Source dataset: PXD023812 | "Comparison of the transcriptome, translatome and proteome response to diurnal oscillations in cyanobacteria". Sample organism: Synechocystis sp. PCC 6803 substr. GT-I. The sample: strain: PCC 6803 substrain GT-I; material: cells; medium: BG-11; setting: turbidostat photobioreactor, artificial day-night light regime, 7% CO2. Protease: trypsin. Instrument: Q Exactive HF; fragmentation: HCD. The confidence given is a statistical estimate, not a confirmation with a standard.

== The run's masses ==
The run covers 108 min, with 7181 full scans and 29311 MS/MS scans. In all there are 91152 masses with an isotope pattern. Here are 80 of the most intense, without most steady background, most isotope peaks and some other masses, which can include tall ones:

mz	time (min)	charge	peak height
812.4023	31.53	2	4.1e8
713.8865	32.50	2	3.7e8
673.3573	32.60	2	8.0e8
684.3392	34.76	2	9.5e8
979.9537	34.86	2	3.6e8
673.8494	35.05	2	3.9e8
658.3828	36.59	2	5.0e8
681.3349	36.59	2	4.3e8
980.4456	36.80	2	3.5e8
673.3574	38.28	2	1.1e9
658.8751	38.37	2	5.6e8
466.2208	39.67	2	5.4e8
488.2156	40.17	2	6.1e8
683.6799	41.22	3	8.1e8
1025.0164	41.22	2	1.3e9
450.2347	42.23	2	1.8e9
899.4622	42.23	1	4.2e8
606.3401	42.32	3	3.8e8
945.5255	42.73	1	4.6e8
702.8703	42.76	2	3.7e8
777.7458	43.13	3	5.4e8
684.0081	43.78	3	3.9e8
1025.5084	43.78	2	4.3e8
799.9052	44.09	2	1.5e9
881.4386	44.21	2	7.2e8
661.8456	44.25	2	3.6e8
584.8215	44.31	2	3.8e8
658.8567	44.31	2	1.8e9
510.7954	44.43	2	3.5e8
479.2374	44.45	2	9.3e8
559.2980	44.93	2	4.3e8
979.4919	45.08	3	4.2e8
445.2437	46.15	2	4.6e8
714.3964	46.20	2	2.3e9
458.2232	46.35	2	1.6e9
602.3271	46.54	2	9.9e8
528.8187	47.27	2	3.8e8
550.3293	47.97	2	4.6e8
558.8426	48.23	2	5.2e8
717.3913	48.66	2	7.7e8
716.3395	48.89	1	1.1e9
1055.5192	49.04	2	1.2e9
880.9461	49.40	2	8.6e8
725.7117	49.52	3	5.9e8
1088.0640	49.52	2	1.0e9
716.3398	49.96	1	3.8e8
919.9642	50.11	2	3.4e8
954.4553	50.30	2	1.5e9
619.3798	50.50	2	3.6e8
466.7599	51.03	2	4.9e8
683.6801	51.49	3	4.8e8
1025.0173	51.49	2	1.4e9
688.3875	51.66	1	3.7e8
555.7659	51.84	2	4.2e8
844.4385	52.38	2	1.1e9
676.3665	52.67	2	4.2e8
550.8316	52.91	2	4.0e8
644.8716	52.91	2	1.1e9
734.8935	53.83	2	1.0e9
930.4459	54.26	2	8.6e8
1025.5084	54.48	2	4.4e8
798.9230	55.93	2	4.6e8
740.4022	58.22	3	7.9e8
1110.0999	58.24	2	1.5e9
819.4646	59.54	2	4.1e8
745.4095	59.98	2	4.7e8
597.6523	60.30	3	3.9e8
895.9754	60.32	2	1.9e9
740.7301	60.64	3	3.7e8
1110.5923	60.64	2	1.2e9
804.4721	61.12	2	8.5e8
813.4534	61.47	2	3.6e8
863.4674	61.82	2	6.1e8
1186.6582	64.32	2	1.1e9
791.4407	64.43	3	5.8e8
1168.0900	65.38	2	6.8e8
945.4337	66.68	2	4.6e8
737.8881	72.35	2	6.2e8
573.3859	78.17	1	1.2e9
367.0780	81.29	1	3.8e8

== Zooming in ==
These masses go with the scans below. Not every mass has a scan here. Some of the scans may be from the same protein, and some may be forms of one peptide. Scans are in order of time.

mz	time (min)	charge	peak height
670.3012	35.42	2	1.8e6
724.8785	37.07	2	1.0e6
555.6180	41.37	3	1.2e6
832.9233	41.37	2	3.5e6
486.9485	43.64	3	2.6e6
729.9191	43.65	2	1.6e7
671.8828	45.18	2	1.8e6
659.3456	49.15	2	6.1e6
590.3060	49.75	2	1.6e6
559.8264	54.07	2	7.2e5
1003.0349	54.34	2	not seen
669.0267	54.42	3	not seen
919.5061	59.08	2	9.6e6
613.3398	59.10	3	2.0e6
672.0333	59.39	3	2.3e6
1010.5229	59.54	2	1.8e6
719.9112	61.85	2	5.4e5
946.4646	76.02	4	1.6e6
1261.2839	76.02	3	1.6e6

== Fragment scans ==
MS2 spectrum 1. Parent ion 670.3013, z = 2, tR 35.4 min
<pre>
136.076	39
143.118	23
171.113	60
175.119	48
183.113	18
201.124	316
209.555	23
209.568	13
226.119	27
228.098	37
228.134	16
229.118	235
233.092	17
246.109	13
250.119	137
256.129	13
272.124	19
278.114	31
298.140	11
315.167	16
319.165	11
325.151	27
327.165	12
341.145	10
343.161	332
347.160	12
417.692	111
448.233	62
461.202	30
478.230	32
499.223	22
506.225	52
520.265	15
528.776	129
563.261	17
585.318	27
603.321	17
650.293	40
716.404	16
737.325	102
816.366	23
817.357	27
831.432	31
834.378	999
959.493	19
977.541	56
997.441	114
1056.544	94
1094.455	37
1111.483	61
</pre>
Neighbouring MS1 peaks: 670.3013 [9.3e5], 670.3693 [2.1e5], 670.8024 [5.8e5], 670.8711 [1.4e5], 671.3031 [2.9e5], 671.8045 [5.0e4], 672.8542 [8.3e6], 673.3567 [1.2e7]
Best candidate: DLNYPSSDC(+57.02)LR
Estimated probability: 0.99
Source protein: Slr1066 protein (slr1066, P72902)
Peak annotations:
136.08 → Imm-Y
175.12 → y1
201.12 → a2
228.13 → internal LN
229.12 → b2
250.12 → internal NY-28
272.12 → internal PSS
278.11 → internal NY
315.17 → a3
325.15 → b3-18
343.16 → b3
417.69 → y7(2+)
448.23 → y3
478.23 → a4
499.22 → y8(2+)
506.23 → b4
563.26 → y4
650.29 → y5
737.33 → y6
816.37 → y7-18
817.36 → y7-17
834.38 → y7
997.44 → y8
1094.46 → y9-17
1111.48 → y9

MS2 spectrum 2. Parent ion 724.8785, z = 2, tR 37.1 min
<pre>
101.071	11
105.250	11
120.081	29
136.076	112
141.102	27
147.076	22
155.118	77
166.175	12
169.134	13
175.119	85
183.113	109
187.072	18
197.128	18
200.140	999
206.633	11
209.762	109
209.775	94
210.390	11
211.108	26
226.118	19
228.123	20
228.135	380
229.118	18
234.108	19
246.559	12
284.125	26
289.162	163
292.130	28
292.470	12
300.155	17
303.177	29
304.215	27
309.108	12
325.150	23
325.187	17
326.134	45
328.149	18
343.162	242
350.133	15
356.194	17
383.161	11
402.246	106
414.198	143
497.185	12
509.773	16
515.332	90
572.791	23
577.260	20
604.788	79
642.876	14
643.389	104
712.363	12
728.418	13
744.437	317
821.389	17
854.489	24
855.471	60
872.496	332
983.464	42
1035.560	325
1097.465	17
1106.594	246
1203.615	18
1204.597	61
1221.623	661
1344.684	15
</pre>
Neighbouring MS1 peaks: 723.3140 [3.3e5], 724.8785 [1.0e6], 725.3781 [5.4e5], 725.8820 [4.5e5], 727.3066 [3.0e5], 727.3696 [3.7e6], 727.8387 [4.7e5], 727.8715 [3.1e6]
Best candidate: NIDAYQTQLINR
Estimated probability: 0.99
Source protein: Carboxysome shell protein CcmP (ccmP, Q55550)
Peak annotations:
101.07 → Imm-Q
136.08 → Imm-Y
175.12 → y1
187.07 → internal DA
200.14 → a2
211.11 → b2-17
228.14 → b2
229.12 → internal ID
289.16 → y2
292.13 → internal YQ
300.16 → internal IDA
325.15 → b3-18
326.13 → b3-17
343.16 → b3
350.13 → internal DAY
402.25 → y3
414.20 → b4
509.77 → y8-17(2+)
515.33 → y4
577.26 → b5
643.39 → y5
744.44 → y6
854.49 → y7-18
855.47 → y7-17
872.50 → y7
1035.56 → y8
1106.59 → y9
1203.62 → y10-18
1204.60 → y10-17
1221.62 → y10

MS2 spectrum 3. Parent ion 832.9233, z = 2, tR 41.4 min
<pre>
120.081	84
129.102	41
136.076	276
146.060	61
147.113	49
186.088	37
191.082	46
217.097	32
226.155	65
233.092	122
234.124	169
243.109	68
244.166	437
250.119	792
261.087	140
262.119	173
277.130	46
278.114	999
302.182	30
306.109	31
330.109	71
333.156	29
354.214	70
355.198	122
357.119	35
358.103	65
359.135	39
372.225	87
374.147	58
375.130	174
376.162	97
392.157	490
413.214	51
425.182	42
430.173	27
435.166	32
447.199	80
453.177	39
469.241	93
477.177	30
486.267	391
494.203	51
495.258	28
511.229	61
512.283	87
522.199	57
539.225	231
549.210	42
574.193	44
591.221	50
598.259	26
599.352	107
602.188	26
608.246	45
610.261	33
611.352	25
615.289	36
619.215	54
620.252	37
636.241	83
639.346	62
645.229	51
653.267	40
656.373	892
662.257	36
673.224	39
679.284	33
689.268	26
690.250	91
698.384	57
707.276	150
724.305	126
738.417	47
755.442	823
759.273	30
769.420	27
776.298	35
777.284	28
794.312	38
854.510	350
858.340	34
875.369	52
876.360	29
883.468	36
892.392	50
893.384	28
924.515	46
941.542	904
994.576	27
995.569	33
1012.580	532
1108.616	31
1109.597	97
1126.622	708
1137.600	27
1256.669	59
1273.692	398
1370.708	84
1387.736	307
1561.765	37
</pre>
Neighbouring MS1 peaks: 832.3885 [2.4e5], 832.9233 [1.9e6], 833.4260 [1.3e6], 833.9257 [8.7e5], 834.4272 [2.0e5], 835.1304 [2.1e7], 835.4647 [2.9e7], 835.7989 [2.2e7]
Best candidate: NYNFNASVVGINQPK
Estimated probability: 0.99
Source protein: Slr0013 protein (slr0013, Q55671)
Peak annotations:
120.08 → Imm-F
129.10 → y1-18
136.08 → Imm-Y
147.11 → y1
186.09 → internal NA
226.16 → y2-18
234.12 → internal NF-28
243.11 → internal NQ
244.17 → y2
250.12 → a2
261.09 → b2-17
262.12 → internal NF
278.11 → b2
333.16 → internal FNA
354.21 → y3-18
355.20 → y3-17
372.23 → y3
374.15 → b3-18
375.13 → b3-17
376.16 → internal NFN
392.16 → b3
413.21 → internal GINQ
425.18 → internal YNF
447.20 → internal NFNA
469.24 → y4-17
486.27 → y4
511.23 → a4
522.20 → b4-17
539.23 → b4
599.35 → y5
636.24 → b5-17
639.35 → y6-17
653.27 → b5
656.37 → y6
707.28 → b6-17
724.31 → b6
738.42 → y7-17
755.44 → y7
794.31 → b7-17
854.51 → y8
892.39 → b8-18
893.38 → b8-17
924.52 → y9-17
941.54 → y9
994.58 → y10-18
1012.58 → y10
1108.62 → y11-18
1109.60 → y11-17
1126.62 → y11
1256.67 → y12-17
1273.69 → y12
1370.71 → y13-17
1387.74 → y13

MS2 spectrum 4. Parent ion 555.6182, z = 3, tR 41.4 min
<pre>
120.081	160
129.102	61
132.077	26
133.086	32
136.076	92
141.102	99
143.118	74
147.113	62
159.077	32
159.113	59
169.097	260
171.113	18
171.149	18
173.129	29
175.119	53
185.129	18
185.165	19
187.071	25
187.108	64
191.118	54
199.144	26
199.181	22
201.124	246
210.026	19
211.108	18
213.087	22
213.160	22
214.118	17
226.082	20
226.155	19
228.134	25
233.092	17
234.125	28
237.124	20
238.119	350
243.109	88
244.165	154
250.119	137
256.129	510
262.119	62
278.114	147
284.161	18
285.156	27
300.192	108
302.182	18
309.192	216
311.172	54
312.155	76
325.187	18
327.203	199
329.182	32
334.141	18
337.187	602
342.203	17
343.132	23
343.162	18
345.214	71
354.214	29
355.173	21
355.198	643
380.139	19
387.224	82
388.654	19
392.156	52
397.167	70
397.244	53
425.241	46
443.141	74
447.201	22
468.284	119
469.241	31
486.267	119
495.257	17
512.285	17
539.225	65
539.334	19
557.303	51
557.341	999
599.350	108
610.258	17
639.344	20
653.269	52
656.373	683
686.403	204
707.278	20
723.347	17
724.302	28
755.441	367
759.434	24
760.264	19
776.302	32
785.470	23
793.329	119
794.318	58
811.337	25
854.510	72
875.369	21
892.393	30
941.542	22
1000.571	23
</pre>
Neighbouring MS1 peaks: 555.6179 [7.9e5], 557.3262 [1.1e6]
Same neutral mass as scan 3, at another charge and at about the same time. Recurring here: scan 3's y1, y2, y4, y5, y6, y7, y8 and y9.
Best candidate: NYNFNASVVGINQPK
Estimated probability: 0.99
Source protein: Slr0013 protein (slr0013, Q55671)
Peak annotations:
120.08 → Imm-F
129.10 → y1-18
136.08 → Imm-Y
147.11 → y1
226.16 → y2-18
244.17 → y2
250.12 → a2
278.11 → b2
285.16 → internal GIN
354.21 → y3-18
355.20 → y3-17
392.16 → b3
447.20 → internal NFNA
469.24 → y4-17
486.27 → y4
539.23 → b4
599.35 → y5
639.34 → y6-17
653.27 → b5
656.37 → y6
707.28 → b6-17
724.30 → b6
755.44 → y7
793.33 → b7-18
794.32 → b7-17
811.34 → b7
854.51 → y8
892.39 → b8-18
941.54 → y9

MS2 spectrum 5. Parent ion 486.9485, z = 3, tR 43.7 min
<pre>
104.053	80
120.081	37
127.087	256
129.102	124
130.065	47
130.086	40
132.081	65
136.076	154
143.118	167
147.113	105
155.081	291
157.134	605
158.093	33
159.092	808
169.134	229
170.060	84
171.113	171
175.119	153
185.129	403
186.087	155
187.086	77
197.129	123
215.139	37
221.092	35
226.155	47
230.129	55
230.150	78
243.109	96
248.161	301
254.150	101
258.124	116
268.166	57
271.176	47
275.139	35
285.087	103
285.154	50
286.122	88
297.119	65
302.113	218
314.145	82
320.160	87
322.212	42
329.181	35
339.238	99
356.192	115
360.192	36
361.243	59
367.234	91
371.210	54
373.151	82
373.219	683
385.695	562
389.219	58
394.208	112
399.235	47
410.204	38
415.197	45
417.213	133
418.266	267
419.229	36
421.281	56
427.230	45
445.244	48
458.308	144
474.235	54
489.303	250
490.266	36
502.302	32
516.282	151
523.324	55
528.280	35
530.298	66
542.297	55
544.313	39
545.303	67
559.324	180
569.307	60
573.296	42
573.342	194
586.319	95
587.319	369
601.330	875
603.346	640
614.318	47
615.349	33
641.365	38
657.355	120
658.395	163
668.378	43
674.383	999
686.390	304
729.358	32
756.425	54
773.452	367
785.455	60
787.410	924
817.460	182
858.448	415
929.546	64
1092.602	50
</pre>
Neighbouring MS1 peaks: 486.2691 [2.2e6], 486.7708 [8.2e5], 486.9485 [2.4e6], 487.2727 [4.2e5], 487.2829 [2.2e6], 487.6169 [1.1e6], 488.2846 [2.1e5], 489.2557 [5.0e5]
Best candidate: LGPVYGVVANAGITK
Estimated probability: 0.99
Source protein: Acetoacetyl-CoA reductase (phaB, P73826)
Peak annotations:
129.10 → y1-18
130.09 → y1-17
136.08 → Imm-Y
143.12 → a2
147.11 → y1
171.11 → b2
230.15 → y2-18
243.11 → internal NAG
248.16 → y2
254.15 → internal GPV
268.17 → b3
285.15 → internal VAN
314.15 → internal ANAG
320.16 → internal VYG
329.18 → y7-17(2+)
339.24 → a4
356.19 → internal VANA
360.19 → internal PVY
361.24 → y3
367.23 → b4
417.21 → internal GPVY
418.27 → y4
419.23 → internal VYGV
489.30 → y5
502.30 → a5
516.28 → internal PVYGV
530.30 → b5
559.32 → a6
569.31 → b6-18
586.32 → y6-17
587.32 → b6
603.35 → y6
615.35 → internal PVYGVV
657.36 → y7-17
658.40 → a7
668.38 → b7-18
674.38 → y7
686.39 → b7
756.43 → y8-17
773.45 → y8
785.46 → b8
929.55 → y10
1092.60 → y11
Likely co-fragmented peptide: LAWDIPTR [z=2] - y1 175.12, b2 185.13, b3 371.21, y3 373.22, y5 601.33, y6 787.41, y7 858.45

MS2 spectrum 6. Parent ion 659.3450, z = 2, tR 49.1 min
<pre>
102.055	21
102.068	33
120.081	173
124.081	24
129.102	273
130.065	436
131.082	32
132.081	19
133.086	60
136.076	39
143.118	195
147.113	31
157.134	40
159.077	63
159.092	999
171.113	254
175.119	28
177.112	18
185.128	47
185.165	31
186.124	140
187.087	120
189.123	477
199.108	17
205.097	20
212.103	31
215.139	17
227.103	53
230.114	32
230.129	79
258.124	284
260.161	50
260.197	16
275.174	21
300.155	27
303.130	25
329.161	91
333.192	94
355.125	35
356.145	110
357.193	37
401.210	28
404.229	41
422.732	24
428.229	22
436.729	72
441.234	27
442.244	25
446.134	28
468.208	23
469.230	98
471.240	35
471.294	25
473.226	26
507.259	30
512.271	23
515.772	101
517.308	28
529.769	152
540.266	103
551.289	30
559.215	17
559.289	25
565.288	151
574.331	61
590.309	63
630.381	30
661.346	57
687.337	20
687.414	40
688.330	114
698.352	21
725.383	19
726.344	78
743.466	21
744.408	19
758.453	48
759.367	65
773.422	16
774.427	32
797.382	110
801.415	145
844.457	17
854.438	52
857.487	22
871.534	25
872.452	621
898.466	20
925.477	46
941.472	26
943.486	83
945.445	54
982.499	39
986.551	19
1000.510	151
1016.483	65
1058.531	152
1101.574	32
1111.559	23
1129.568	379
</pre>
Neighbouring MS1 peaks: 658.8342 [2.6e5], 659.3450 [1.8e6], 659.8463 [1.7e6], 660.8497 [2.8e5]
Best candidate: FGKPEEIAWAVA
Estimated probability: 0.99
Source protein: Acetoacetyl-CoA reductase (phaB, P73826)
Peak annotations:
102.06 → Imm-E
120.08 → Imm-F
157.13 → internal IA-28
159.09 → Imm-W
171.11 → y2-18
185.13 → internal IA
186.12 → internal GK
187.09 → b2-18
189.12 → y2
199.11 → internal PE-28
205.10 → b2
227.10 → internal PE
230.13 → internal AW-28
258.12 → internal AW
260.16 → y3
329.16 → internal AWA
333.19 → b3
356.15 → internal PEE
357.19 → internal WAV
401.21 → b7(2+)
428.23 → y4-18
436.73 → b8(2+)
442.24 → internal IAWA
469.23 → internal PEEI
529.77 → b9(2+)
540.27 → internal PEEIA
559.29 → b5
565.29 → b10(2+)
688.33 → b6
726.34 → internal PEEIAW
773.42 → a7
801.42 → b7
844.46 → a8
854.44 → b8-18
872.45 → b8
1058.53 → b9
1101.57 → a10
1111.56 → b10-18
1129.57 → b10

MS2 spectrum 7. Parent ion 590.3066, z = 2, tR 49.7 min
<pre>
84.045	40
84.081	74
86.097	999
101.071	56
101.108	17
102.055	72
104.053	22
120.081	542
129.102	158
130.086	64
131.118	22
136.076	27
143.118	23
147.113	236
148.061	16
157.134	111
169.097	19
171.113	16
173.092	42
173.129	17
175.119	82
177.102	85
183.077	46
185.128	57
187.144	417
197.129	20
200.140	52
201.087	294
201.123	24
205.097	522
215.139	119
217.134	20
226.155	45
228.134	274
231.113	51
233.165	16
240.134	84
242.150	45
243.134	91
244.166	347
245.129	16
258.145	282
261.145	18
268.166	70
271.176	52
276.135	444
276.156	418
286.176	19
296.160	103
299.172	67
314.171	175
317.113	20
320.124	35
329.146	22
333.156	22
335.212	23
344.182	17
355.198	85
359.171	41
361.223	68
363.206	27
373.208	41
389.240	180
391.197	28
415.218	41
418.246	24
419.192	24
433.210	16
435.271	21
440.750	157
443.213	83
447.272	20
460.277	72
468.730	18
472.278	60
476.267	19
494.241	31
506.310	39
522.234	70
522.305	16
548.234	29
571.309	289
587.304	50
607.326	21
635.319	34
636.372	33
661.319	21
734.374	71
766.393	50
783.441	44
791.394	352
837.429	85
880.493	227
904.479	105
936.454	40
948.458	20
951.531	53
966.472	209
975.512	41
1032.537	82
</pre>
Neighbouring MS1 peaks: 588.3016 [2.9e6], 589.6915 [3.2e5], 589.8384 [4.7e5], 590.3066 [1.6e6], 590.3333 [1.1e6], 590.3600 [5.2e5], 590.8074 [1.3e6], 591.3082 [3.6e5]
Best candidate: FGALGFDVEPK
Estimated probability: 0.99
Source protein: Slr1206 protein (slr1206, P73356)
Peak annotations:
84.05 → Imm-E-18
84.08 → Imm-K-17
86.10 → Imm-L/I
101.11 → Imm-K
102.06 → Imm-E
120.08 → Imm-F
129.10 → y1-18
130.09 → y1-17
143.12 → internal LG-28
147.11 → y1
157.13 → internal AL-28
171.11 → internal LG
177.10 → a2
185.13 → internal AL
205.10 → b2
226.16 → y2-18
242.15 → internal GAL
244.17 → y2
276.14 → b3
299.17 → internal GALG
320.12 → internal GFD
355.20 → y3-18
373.21 → y3
419.19 → internal GFDV
433.21 → internal LGFD
472.28 → y4
587.30 → y5
734.37 → y6
791.39 → y7
904.48 → y8
936.45 → b9
975.51 → y9
1032.54 → y10

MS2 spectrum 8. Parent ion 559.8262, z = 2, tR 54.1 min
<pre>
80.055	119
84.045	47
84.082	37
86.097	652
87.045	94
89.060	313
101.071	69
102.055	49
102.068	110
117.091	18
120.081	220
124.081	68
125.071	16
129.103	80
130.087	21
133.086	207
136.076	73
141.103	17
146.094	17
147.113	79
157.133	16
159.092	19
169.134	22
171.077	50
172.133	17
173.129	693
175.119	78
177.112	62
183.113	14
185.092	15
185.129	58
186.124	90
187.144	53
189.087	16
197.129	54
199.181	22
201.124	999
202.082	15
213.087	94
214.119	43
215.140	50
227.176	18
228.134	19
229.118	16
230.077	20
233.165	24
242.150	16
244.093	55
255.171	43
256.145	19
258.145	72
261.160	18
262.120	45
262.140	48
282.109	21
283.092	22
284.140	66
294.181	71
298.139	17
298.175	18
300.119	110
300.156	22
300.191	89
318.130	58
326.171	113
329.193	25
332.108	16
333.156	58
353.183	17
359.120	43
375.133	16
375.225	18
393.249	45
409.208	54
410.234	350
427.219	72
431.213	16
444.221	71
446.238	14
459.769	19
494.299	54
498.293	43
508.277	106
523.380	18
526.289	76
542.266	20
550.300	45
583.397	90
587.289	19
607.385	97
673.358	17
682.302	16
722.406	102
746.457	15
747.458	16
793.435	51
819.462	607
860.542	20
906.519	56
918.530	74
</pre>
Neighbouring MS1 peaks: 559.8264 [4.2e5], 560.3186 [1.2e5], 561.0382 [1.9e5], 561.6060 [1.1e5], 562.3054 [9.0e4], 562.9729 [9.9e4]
Best candidate: SLVPDITVFK
Estimated probability: 0.99
Source protein: Sll1956 protein (sll1956, P73813)
Peak annotations:
84.08 → Imm-K-17
86.10 → Imm-L/I
120.08 → Imm-F
129.10 → y1-18
130.09 → y1-17
147.11 → y1
169.13 → internal VP-28
173.13 → a2
183.11 → b2-18
185.09 → internal PD-28
187.14 → internal IT-28
197.13 → internal VP
201.12 → b2
213.09 → internal PD
215.14 → internal IT
229.12 → internal DI
294.18 → y2
300.19 → b3
326.17 → internal PDI
393.25 → y3
410.23 → y7(2+)
427.22 → internal PDIT
459.77 → y8(2+)
494.30 → y4
526.29 → internal PDITV
607.39 → y5
673.36 → internal PDITVF
722.41 → y6
819.46 → y7
918.53 → y8

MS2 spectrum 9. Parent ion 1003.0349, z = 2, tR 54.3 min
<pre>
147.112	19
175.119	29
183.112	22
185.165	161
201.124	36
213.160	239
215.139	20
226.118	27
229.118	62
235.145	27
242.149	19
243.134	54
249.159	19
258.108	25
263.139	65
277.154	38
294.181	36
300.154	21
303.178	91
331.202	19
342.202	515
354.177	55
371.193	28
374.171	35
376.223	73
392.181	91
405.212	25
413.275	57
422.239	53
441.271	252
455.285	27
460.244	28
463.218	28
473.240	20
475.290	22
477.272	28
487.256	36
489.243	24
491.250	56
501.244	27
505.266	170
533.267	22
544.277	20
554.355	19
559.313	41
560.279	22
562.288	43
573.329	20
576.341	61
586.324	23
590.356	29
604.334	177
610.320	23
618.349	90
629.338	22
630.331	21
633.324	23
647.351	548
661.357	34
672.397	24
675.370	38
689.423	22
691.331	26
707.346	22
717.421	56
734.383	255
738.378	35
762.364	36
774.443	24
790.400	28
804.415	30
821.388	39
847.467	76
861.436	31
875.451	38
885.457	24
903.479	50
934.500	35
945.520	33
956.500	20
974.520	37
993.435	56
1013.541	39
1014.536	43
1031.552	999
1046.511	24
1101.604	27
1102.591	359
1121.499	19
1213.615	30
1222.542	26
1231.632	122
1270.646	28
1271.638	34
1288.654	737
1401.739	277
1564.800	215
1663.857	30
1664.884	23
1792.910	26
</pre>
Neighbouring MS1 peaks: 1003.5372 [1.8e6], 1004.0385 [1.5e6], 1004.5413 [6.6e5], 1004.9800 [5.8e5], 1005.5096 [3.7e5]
Best candidate: VIEVYLGEAPSLSPQQFK
Estimated probability: 0.99
Source protein: High-affinity branched-chain amino acid transport ATP-binding protein (livG, Q55614)
Peak annotations:
147.11 → y1
183.11 → internal SL-18
185.17 → a2
201.12 → internal SL
213.16 → b2
215.14 → internal IE-28
226.12 → internal PQ
229.12 → internal EV
235.15 → internal VY-28
243.13 → internal IE
258.11 → internal GEA
263.14 → internal VY
277.15 → y2-17
294.18 → y2
300.15 → internal LGE
342.20 → b3
354.18 → internal PQQ
371.19 → internal LGEA
374.17 → internal EVY-18
376.22 → internal VYL
392.18 → internal EVY
405.21 → y3-17
413.28 → a4
422.24 → y3
441.27 → b4
463.22 → internal YLGE
501.24 → internal PQQF
505.27 → internal IEVY
533.27 → y4-17
576.34 → a5
586.32 → b5-18
604.33 → b5
610.32 → internal PSLSPQ
630.33 → y5-17
647.35 → y5
689.42 → a6
717.42 → b6
734.38 → y6
774.44 → b7
847.47 → y7
903.48 → b8
934.50 → y8
956.50 → b9-18
974.52 → b9
1013.54 → y9-18
1014.54 → y9-18 iso1
1031.55 → y9
1102.59 → y10
1213.62 → y11-18
1231.63 → y11
1270.65 → y12-18
1271.64 → y12-17
1288.65 → y12
1401.74 → y13
1564.80 → y14
1663.86 → y15
1792.91 → y16

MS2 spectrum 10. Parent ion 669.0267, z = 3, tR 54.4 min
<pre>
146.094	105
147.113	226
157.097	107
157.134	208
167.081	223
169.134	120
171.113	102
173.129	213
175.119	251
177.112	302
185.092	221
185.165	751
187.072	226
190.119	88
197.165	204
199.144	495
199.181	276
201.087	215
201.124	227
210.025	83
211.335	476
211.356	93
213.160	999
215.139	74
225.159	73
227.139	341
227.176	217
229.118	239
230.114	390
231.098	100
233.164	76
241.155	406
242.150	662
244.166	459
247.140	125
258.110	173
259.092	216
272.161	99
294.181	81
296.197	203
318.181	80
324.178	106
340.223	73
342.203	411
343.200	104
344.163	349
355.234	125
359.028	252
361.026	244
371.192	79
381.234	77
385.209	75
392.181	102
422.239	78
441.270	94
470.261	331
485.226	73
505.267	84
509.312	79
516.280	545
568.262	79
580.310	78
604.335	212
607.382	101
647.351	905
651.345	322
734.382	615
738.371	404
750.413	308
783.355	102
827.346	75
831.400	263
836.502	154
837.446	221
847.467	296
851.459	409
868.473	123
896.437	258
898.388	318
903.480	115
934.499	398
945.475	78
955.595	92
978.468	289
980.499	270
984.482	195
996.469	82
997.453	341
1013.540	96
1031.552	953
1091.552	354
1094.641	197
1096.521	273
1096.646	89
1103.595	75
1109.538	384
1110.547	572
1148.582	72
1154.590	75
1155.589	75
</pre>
Same neutral mass as scan 9, in a different charge state and at about the same time. Shared peaks include scan 9's y1, y2, y3, y5, y6, y7, y8 and y9.
Best candidate: VIEVYLGEAPSLSPQQFK
Estimated probability: 0.99
Source protein: High-affinity branched-chain amino acid transport ATP-binding protein (livG, Q55614)
Peak annotations:
147.11 → y1
185.17 → a2
213.16 → b2
258.11 → internal GEA
294.18 → y2
324.18 → y5(2+)
342.20 → b3
371.19 → internal LGEA
385.21 → internal PSLS
392.18 → internal EVY
422.24 → y3
441.27 → b4
505.27 → internal IEVY
516.28 → y9(2+)
604.34 → b5
647.35 → y5
734.38 → y6
847.47 → y7
903.48 → b8
934.50 → y8
1013.54 → y9-18
1031.55 → y9
Likely co-fragmented peptide: LQIIDGIIPEPK [z=2] - b2 242.15, y2 244.17, b3 355.23, y4 470.26, y8 868.47, y10 1094.64

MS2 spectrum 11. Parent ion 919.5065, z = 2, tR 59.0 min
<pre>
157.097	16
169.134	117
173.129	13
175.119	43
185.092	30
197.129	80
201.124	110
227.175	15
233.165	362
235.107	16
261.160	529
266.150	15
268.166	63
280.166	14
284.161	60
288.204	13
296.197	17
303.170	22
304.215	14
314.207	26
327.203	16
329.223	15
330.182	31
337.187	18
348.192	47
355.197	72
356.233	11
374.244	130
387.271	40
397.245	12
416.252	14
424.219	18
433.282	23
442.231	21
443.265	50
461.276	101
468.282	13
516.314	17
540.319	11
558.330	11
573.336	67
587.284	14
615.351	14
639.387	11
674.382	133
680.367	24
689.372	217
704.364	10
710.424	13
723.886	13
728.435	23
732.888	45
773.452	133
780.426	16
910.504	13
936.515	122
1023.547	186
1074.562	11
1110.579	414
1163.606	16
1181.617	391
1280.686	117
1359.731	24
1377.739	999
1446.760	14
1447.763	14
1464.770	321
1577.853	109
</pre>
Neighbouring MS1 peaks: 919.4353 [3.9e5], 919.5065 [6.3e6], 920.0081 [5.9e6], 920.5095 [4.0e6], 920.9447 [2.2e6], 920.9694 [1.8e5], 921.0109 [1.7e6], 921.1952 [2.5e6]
Best candidate: FLLSPVASSYVTGEVLR
Estimated probability: 0.99
Source protein: Acetoacetyl-CoA reductase (phaB, P73826)
Peak annotations:
157.10 → internal SP-28
169.13 → internal PV-28
173.13 → internal LS-28
175.12 → y1
185.09 → internal SP
197.13 → internal PV
201.12 → internal LS
227.18 → internal LL
233.17 → a2
261.16 → b2
266.15 → internal SPV-18
268.17 → internal PVA
284.16 → internal SPV
288.20 → y2
296.20 → internal LLS-18
314.21 → internal LLS
355.20 → internal SPVA
356.23 → b3-18
374.24 → b3
387.27 → y3
397.25 → internal LSPV
433.28 → a4
442.23 → internal PVASS
443.27 → b4-18
461.28 → b4
516.31 → y4
540.32 → b5-18
558.33 → b5
573.34 → y5
639.39 → b6-18
674.38 → y6
680.37 → y13-18(2+)
689.37 → y13(2+)
710.42 → b7-18
723.89 → y14-18(2+)
728.44 → b7
732.89 → y14(2+)
773.45 → y7
780.43 → y15-18(2+)
910.50 → prec-18(2+)
936.52 → y8
1023.55 → y9
1110.58 → y10
1163.61 → y11-18
1181.62 → y11
1280.69 → y12
1359.73 → y13-18
1377.74 → y13
1446.76 → y14-18
1447.76 → y14-18 iso1
1464.77 → y14
1577.85 → y15

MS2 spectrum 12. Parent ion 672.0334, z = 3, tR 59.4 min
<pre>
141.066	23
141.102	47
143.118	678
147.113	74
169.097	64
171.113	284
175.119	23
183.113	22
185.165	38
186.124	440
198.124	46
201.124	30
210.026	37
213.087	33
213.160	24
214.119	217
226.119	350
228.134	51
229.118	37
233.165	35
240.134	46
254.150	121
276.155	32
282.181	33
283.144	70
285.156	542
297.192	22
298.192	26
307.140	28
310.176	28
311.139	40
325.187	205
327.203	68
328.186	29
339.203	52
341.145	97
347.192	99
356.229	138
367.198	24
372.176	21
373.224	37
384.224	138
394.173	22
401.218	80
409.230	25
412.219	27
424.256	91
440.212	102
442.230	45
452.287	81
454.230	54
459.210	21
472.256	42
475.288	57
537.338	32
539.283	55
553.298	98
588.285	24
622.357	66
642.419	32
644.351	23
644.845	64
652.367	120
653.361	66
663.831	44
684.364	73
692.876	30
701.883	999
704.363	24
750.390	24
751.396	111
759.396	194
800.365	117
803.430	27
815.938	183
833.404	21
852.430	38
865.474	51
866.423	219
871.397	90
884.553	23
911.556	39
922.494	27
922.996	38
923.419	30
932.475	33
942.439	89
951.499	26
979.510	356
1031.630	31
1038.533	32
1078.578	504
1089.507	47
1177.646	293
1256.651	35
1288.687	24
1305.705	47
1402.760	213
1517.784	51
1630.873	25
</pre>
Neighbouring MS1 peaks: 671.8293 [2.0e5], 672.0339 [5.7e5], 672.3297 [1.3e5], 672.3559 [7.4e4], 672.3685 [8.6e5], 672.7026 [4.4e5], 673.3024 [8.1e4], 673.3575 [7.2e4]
Best candidate: GLNVLDPQVVLDEFKAEK
Estimated probability: 0.99
Source protein: Slr0013 protein (slr0013, Q55671)
Peak annotations:
143.12 → a2
147.11 → y1
171.11 → b2
185.17 → internal VL-28
186.12 → internal NV-28
198.12 → internal PQ-28
201.12 → internal LD-28
213.09 → internal DP
213.16 → internal VL
214.12 → internal NV
226.12 → internal PQ
228.13 → internal LN
229.12 → internal LD
276.16 → y2
285.16 → b3
325.19 → internal PQV
327.20 → internal LNV
328.19 → internal VLD
341.15 → internal DPQ
347.19 → y3
356.23 → a4
367.20 → b4-17
384.22 → b4
424.26 → internal PQVV
440.21 → internal DPQV
442.23 → internal NVLD
454.23 → internal LDPQ
475.29 → y4
537.34 → internal PQVVL
622.36 → y5
644.35 → y11-18(2+)
644.85 → y11-17(2+)
652.37 → internal PQVVLD
653.36 → y11(2+)
692.88 → y12-18(2+)
701.88 → y12(2+)
750.39 → y13-18(2+)
751.40 → y6
759.40 → y13(2+)
815.94 → y14(2+)
865.47 → y15(2+)
866.42 → y7
922.49 → y16(2+)
923.00 → y16(2+) iso1
979.51 → y8
1078.58 → y9
1177.65 → y10
1288.69 → y11-17
1305.71 → y11
1402.76 → y12
1517.78 → y13
1630.87 → y14

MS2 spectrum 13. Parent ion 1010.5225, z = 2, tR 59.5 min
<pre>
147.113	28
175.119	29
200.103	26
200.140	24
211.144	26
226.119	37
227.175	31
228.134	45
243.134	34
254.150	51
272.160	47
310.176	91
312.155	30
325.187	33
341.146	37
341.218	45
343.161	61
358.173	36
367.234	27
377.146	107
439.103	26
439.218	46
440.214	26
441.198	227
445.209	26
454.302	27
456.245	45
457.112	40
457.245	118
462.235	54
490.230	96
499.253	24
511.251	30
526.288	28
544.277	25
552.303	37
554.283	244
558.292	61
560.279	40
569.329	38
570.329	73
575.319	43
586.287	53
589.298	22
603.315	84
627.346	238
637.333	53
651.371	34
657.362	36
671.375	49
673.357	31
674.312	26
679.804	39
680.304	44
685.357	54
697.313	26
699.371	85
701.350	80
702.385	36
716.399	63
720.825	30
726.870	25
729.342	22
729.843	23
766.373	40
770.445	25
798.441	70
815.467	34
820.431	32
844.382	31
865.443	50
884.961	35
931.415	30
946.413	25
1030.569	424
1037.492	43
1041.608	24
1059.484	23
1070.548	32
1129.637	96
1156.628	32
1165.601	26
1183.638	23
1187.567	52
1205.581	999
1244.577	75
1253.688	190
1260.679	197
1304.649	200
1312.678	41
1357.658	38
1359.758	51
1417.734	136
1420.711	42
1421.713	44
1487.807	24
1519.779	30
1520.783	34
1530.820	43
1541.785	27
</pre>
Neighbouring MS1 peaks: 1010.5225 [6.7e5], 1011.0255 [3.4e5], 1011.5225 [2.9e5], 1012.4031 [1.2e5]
Best candidate: FDNLLLVPAGDVEQFSQK
Estimated probability: 0.99
Source protein: Slr1066 protein (slr1066, P72902)
Peak annotations:
147.11 → y1
226.12 → internal PAG
325.19 → internal VPAG
341.15 → internal PAGD
341.22 → internal NLL
343.16 → internal DNL
377.15 → b3
440.21 → internal PAGDV
454.30 → internal NLLL
456.25 → internal DNLL
462.24 → a4
490.23 → b4
575.32 → a5
586.29 → b5-17
603.32 → b5
637.33 → y5
699.37 → b6-17
716.40 → b6
766.37 → y6
798.44 → b7-17
815.47 → b7
865.44 → y7
1037.49 → y9
1187.57 → y11-18
1205.58 → y11
1304.65 → y12
1417.73 → y13
1530.82 → y14

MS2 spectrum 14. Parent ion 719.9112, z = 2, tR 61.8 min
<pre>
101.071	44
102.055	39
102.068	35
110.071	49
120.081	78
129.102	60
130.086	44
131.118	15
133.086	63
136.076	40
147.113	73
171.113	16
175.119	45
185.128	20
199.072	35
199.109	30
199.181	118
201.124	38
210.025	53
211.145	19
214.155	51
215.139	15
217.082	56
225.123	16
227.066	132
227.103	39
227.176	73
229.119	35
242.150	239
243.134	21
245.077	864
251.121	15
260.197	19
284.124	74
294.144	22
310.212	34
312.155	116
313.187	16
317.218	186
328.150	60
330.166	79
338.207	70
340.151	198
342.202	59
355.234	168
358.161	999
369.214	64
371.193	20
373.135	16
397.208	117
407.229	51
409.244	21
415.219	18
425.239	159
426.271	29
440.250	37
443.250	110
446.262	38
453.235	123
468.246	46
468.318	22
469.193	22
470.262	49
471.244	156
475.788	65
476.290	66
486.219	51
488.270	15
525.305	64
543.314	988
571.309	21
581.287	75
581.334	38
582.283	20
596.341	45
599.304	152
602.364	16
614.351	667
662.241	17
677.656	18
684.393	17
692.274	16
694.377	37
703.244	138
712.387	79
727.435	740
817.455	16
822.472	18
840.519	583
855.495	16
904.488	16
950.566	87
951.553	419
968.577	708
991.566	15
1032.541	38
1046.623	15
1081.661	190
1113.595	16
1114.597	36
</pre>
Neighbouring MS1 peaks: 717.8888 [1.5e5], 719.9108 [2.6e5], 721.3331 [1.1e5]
Best candidate: EDLIQILAPEGLK
Estimated probability: 0.99
Source protein: Sll1367 protein (sll1367, P74544)
Peak annotations:
101.07 → Imm-Q
102.06 → a1
129.10 → y1-18
130.09 → y1-17
147.11 → y1
171.11 → internal GL
185.13 → internal LA
199.11 → internal PE-28
199.18 → internal LI-28
201.12 → internal DL-28
214.16 → internal IQ-28
217.08 → a2
227.07 → b2-18
227.10 → internal PE
227.18 → internal LI
229.12 → internal DL
242.15 → internal IQ
245.08 → b2
260.20 → y2
284.12 → internal PEG
317.22 → y3
330.17 → a3
340.15 → b3-18
342.20 → internal DLI
355.23 → internal LIQ
358.16 → b3
397.21 → internal PEGL
426.27 → internal QILA
443.25 → a4
446.26 → y4
453.24 → b4-18
468.32 → internal LIQI
470.26 → internal DLIQ
471.24 → b4
475.79 → y9-18(2+)
476.29 → y9-18(2+) iso1
525.31 → y5-18
543.31 → y5
571.31 → a5
582.28 → b5-17
596.34 → y6-18
599.30 → b5
614.35 → y6
684.39 → a6
694.38 → b6-18
712.39 → b6
727.44 → y7
840.52 → y8
950.57 → y9-18
951.55 → y9-17
968.58 → y9
1081.66 → y10

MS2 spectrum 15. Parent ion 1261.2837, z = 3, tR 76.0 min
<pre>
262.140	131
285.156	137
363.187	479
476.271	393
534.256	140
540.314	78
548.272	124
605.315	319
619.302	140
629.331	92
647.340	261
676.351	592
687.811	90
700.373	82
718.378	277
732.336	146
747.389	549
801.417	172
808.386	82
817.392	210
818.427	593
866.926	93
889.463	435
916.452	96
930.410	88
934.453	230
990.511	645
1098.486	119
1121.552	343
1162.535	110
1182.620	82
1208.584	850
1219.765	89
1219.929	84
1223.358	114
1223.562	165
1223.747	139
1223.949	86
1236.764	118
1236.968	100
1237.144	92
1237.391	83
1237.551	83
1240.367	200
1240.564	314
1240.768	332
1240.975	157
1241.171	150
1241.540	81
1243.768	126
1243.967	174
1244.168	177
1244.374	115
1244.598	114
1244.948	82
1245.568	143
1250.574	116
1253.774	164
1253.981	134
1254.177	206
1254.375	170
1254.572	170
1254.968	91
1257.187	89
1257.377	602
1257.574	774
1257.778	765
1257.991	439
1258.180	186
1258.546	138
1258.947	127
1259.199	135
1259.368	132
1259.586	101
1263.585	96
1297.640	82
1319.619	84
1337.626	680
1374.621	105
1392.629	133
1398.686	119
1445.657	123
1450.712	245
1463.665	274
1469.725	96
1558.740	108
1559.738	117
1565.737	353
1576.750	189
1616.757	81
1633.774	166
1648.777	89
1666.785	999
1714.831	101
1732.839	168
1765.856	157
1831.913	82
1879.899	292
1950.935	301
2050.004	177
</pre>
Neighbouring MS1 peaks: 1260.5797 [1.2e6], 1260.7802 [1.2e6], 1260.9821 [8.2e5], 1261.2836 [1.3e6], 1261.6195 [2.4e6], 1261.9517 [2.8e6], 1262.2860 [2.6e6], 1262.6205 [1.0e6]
Best candidate: VAFTDLATDGGNTEALGVVANVTDLESMTAAAAEITDK
Estimated probability: 0.99
Source protein: Acetoacetyl-CoA reductase (phaB, P73826)
Peak annotations:
262.14 → y2
285.16 → internal VAN
363.19 → y3
476.27 → y4
534.26 → b5
605.32 → y5
629.33 → b6-18
647.34 → b6
676.35 → y6
700.37 → b7-18
718.38 → b7
747.39 → y7
801.42 → b8-18
818.43 → y8
889.46 → y9
934.45 → b9
990.51 → y10
1121.55 → y11
1162.54 → b12
1208.58 → y12
1245.57 → b13-18
1263.59 → b13
1319.62 → y13-18
1337.63 → y13
1374.62 → b14-18
1392.63 → b14
1445.66 → b15-18
1450.71 → y14
1463.67 → b15
1558.74 → b16-18
1559.74 → b16-18 iso1
1565.74 → y15
1576.75 → b16
1616.76 → b17-17
1633.77 → b17
1648.78 → y16-18
1666.79 → y16
1714.83 → b18-18
1732.84 → b18
1765.86 → y17
1831.91 → b19
1879.90 → y18
1950.94 → y19
2050.00 → y20

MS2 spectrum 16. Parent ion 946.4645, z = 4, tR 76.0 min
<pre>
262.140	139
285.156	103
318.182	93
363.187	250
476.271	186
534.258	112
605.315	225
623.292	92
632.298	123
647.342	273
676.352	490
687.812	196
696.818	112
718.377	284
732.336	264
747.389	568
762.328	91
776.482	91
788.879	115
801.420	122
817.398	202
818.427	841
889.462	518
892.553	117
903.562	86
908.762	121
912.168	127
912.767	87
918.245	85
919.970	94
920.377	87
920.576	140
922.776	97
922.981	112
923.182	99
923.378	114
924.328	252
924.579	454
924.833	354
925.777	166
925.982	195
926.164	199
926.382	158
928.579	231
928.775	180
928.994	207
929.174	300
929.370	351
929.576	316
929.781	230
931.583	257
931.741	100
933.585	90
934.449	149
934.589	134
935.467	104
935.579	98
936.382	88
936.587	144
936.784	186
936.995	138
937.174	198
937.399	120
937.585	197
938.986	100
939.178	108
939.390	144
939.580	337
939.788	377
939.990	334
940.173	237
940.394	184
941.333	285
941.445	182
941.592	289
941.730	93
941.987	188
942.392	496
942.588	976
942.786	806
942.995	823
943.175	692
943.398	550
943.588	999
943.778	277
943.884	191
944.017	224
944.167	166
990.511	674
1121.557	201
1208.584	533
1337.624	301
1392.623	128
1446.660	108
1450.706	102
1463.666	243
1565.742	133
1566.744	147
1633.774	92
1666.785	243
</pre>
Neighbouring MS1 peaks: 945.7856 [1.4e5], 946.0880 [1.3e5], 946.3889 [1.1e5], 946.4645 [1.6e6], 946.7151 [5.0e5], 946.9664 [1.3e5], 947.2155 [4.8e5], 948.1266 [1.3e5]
Best candidate: VAFTDLATDGGNTEALGVVANVTDLESMTAAAAEITDK via the M+1 peak
Estimated probability: 0.98
Source protein: Acetoacetyl-CoA reductase (phaB, P73826)
Peak annotations:
262.14 → y2
285.16 → internal VAN
318.18 → b3
363.19 → y3
476.27 → y4
534.26 → b5
605.32 → y5
647.34 → b6
676.35 → y6
718.38 → b7
747.39 → y7
801.42 → b8-18
818.43 → y8
889.46 → y9
934.45 → b9
990.51 → y10
1121.56 → y11
1208.58 → y12
1337.62 → y13
1392.62 → b14
1450.71 → y14
1463.67 → b15
1565.74 → y15
1566.74 → y15 iso1
1633.77 → b17
1666.79 → y16

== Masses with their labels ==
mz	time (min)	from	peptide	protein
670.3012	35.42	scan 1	DLNYPSSDC(+57.02)LR	Slr1066 protein (P72902)
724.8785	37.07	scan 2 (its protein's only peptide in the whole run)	NIDAYQTQLINR	ccmP (rests on one peptide)
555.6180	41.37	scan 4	NYNFNASVVGINQPK	Slr0013 protein (Q55671)
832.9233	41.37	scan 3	NYNFNASVVGINQPK	Slr0013 protein (Q55671)
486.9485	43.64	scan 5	LGPVYGVVANAGITK	phaB
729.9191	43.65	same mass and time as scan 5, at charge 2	LGPVYGVVANAGITK	phaB
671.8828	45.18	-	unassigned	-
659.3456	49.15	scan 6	FGKPEEIAWAVA	phaB
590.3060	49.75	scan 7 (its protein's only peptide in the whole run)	FGALGFDVEPK	Slr1206 protein (P73356) (rests on one peptide)
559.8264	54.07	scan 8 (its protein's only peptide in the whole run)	SLVPDITVFK	Sll1956 protein (P73813) (rests on one peptide)
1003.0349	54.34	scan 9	VIEVYLGEAPSLSPQQFK	livG
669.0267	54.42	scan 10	VIEVYLGEAPSLSPQQFK	livG
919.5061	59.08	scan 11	FLLSPVASSYVTGEVLR	phaB
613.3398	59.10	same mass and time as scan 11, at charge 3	FLLSPVASSYVTGEVLR	phaB
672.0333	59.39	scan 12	GLNVLDPQVVLDEFKAEK	Slr0013 protein (Q55671)
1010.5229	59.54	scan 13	FDNLLLVPAGDVEQFSQK	Slr1066 protein (P72902)
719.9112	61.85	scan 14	EDLIQILAPEGLK	Sll1367 protein (P74544)
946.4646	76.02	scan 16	VAFTDLATDGGNTEALGVVANVTDLESMTAAAAEITDK via the M+1 peak	phaB
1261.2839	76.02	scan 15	VAFTDLATDGGNTEALGVVANVTDLESMTAAAAEITDK	phaB

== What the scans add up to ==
- Scans 1 and 13: 2 peptides of Slr1066 protein (slr1066, P72902). These scans cover residues 270-280 and 338-355 of its 401 residues.
- Scans 3, 4 and 12: 2 peptides of Slr0013 protein (slr0013, Q55671). These scans cover residues 60-77 and 161-175 of its 175 residues.
- Scans 5, 6, 11, 15 and 16: 4 peptides of Acetoacetyl-CoA reductase (phaB, P73826). These scans cover residues 35-87 and 205-233 of its 240 residues.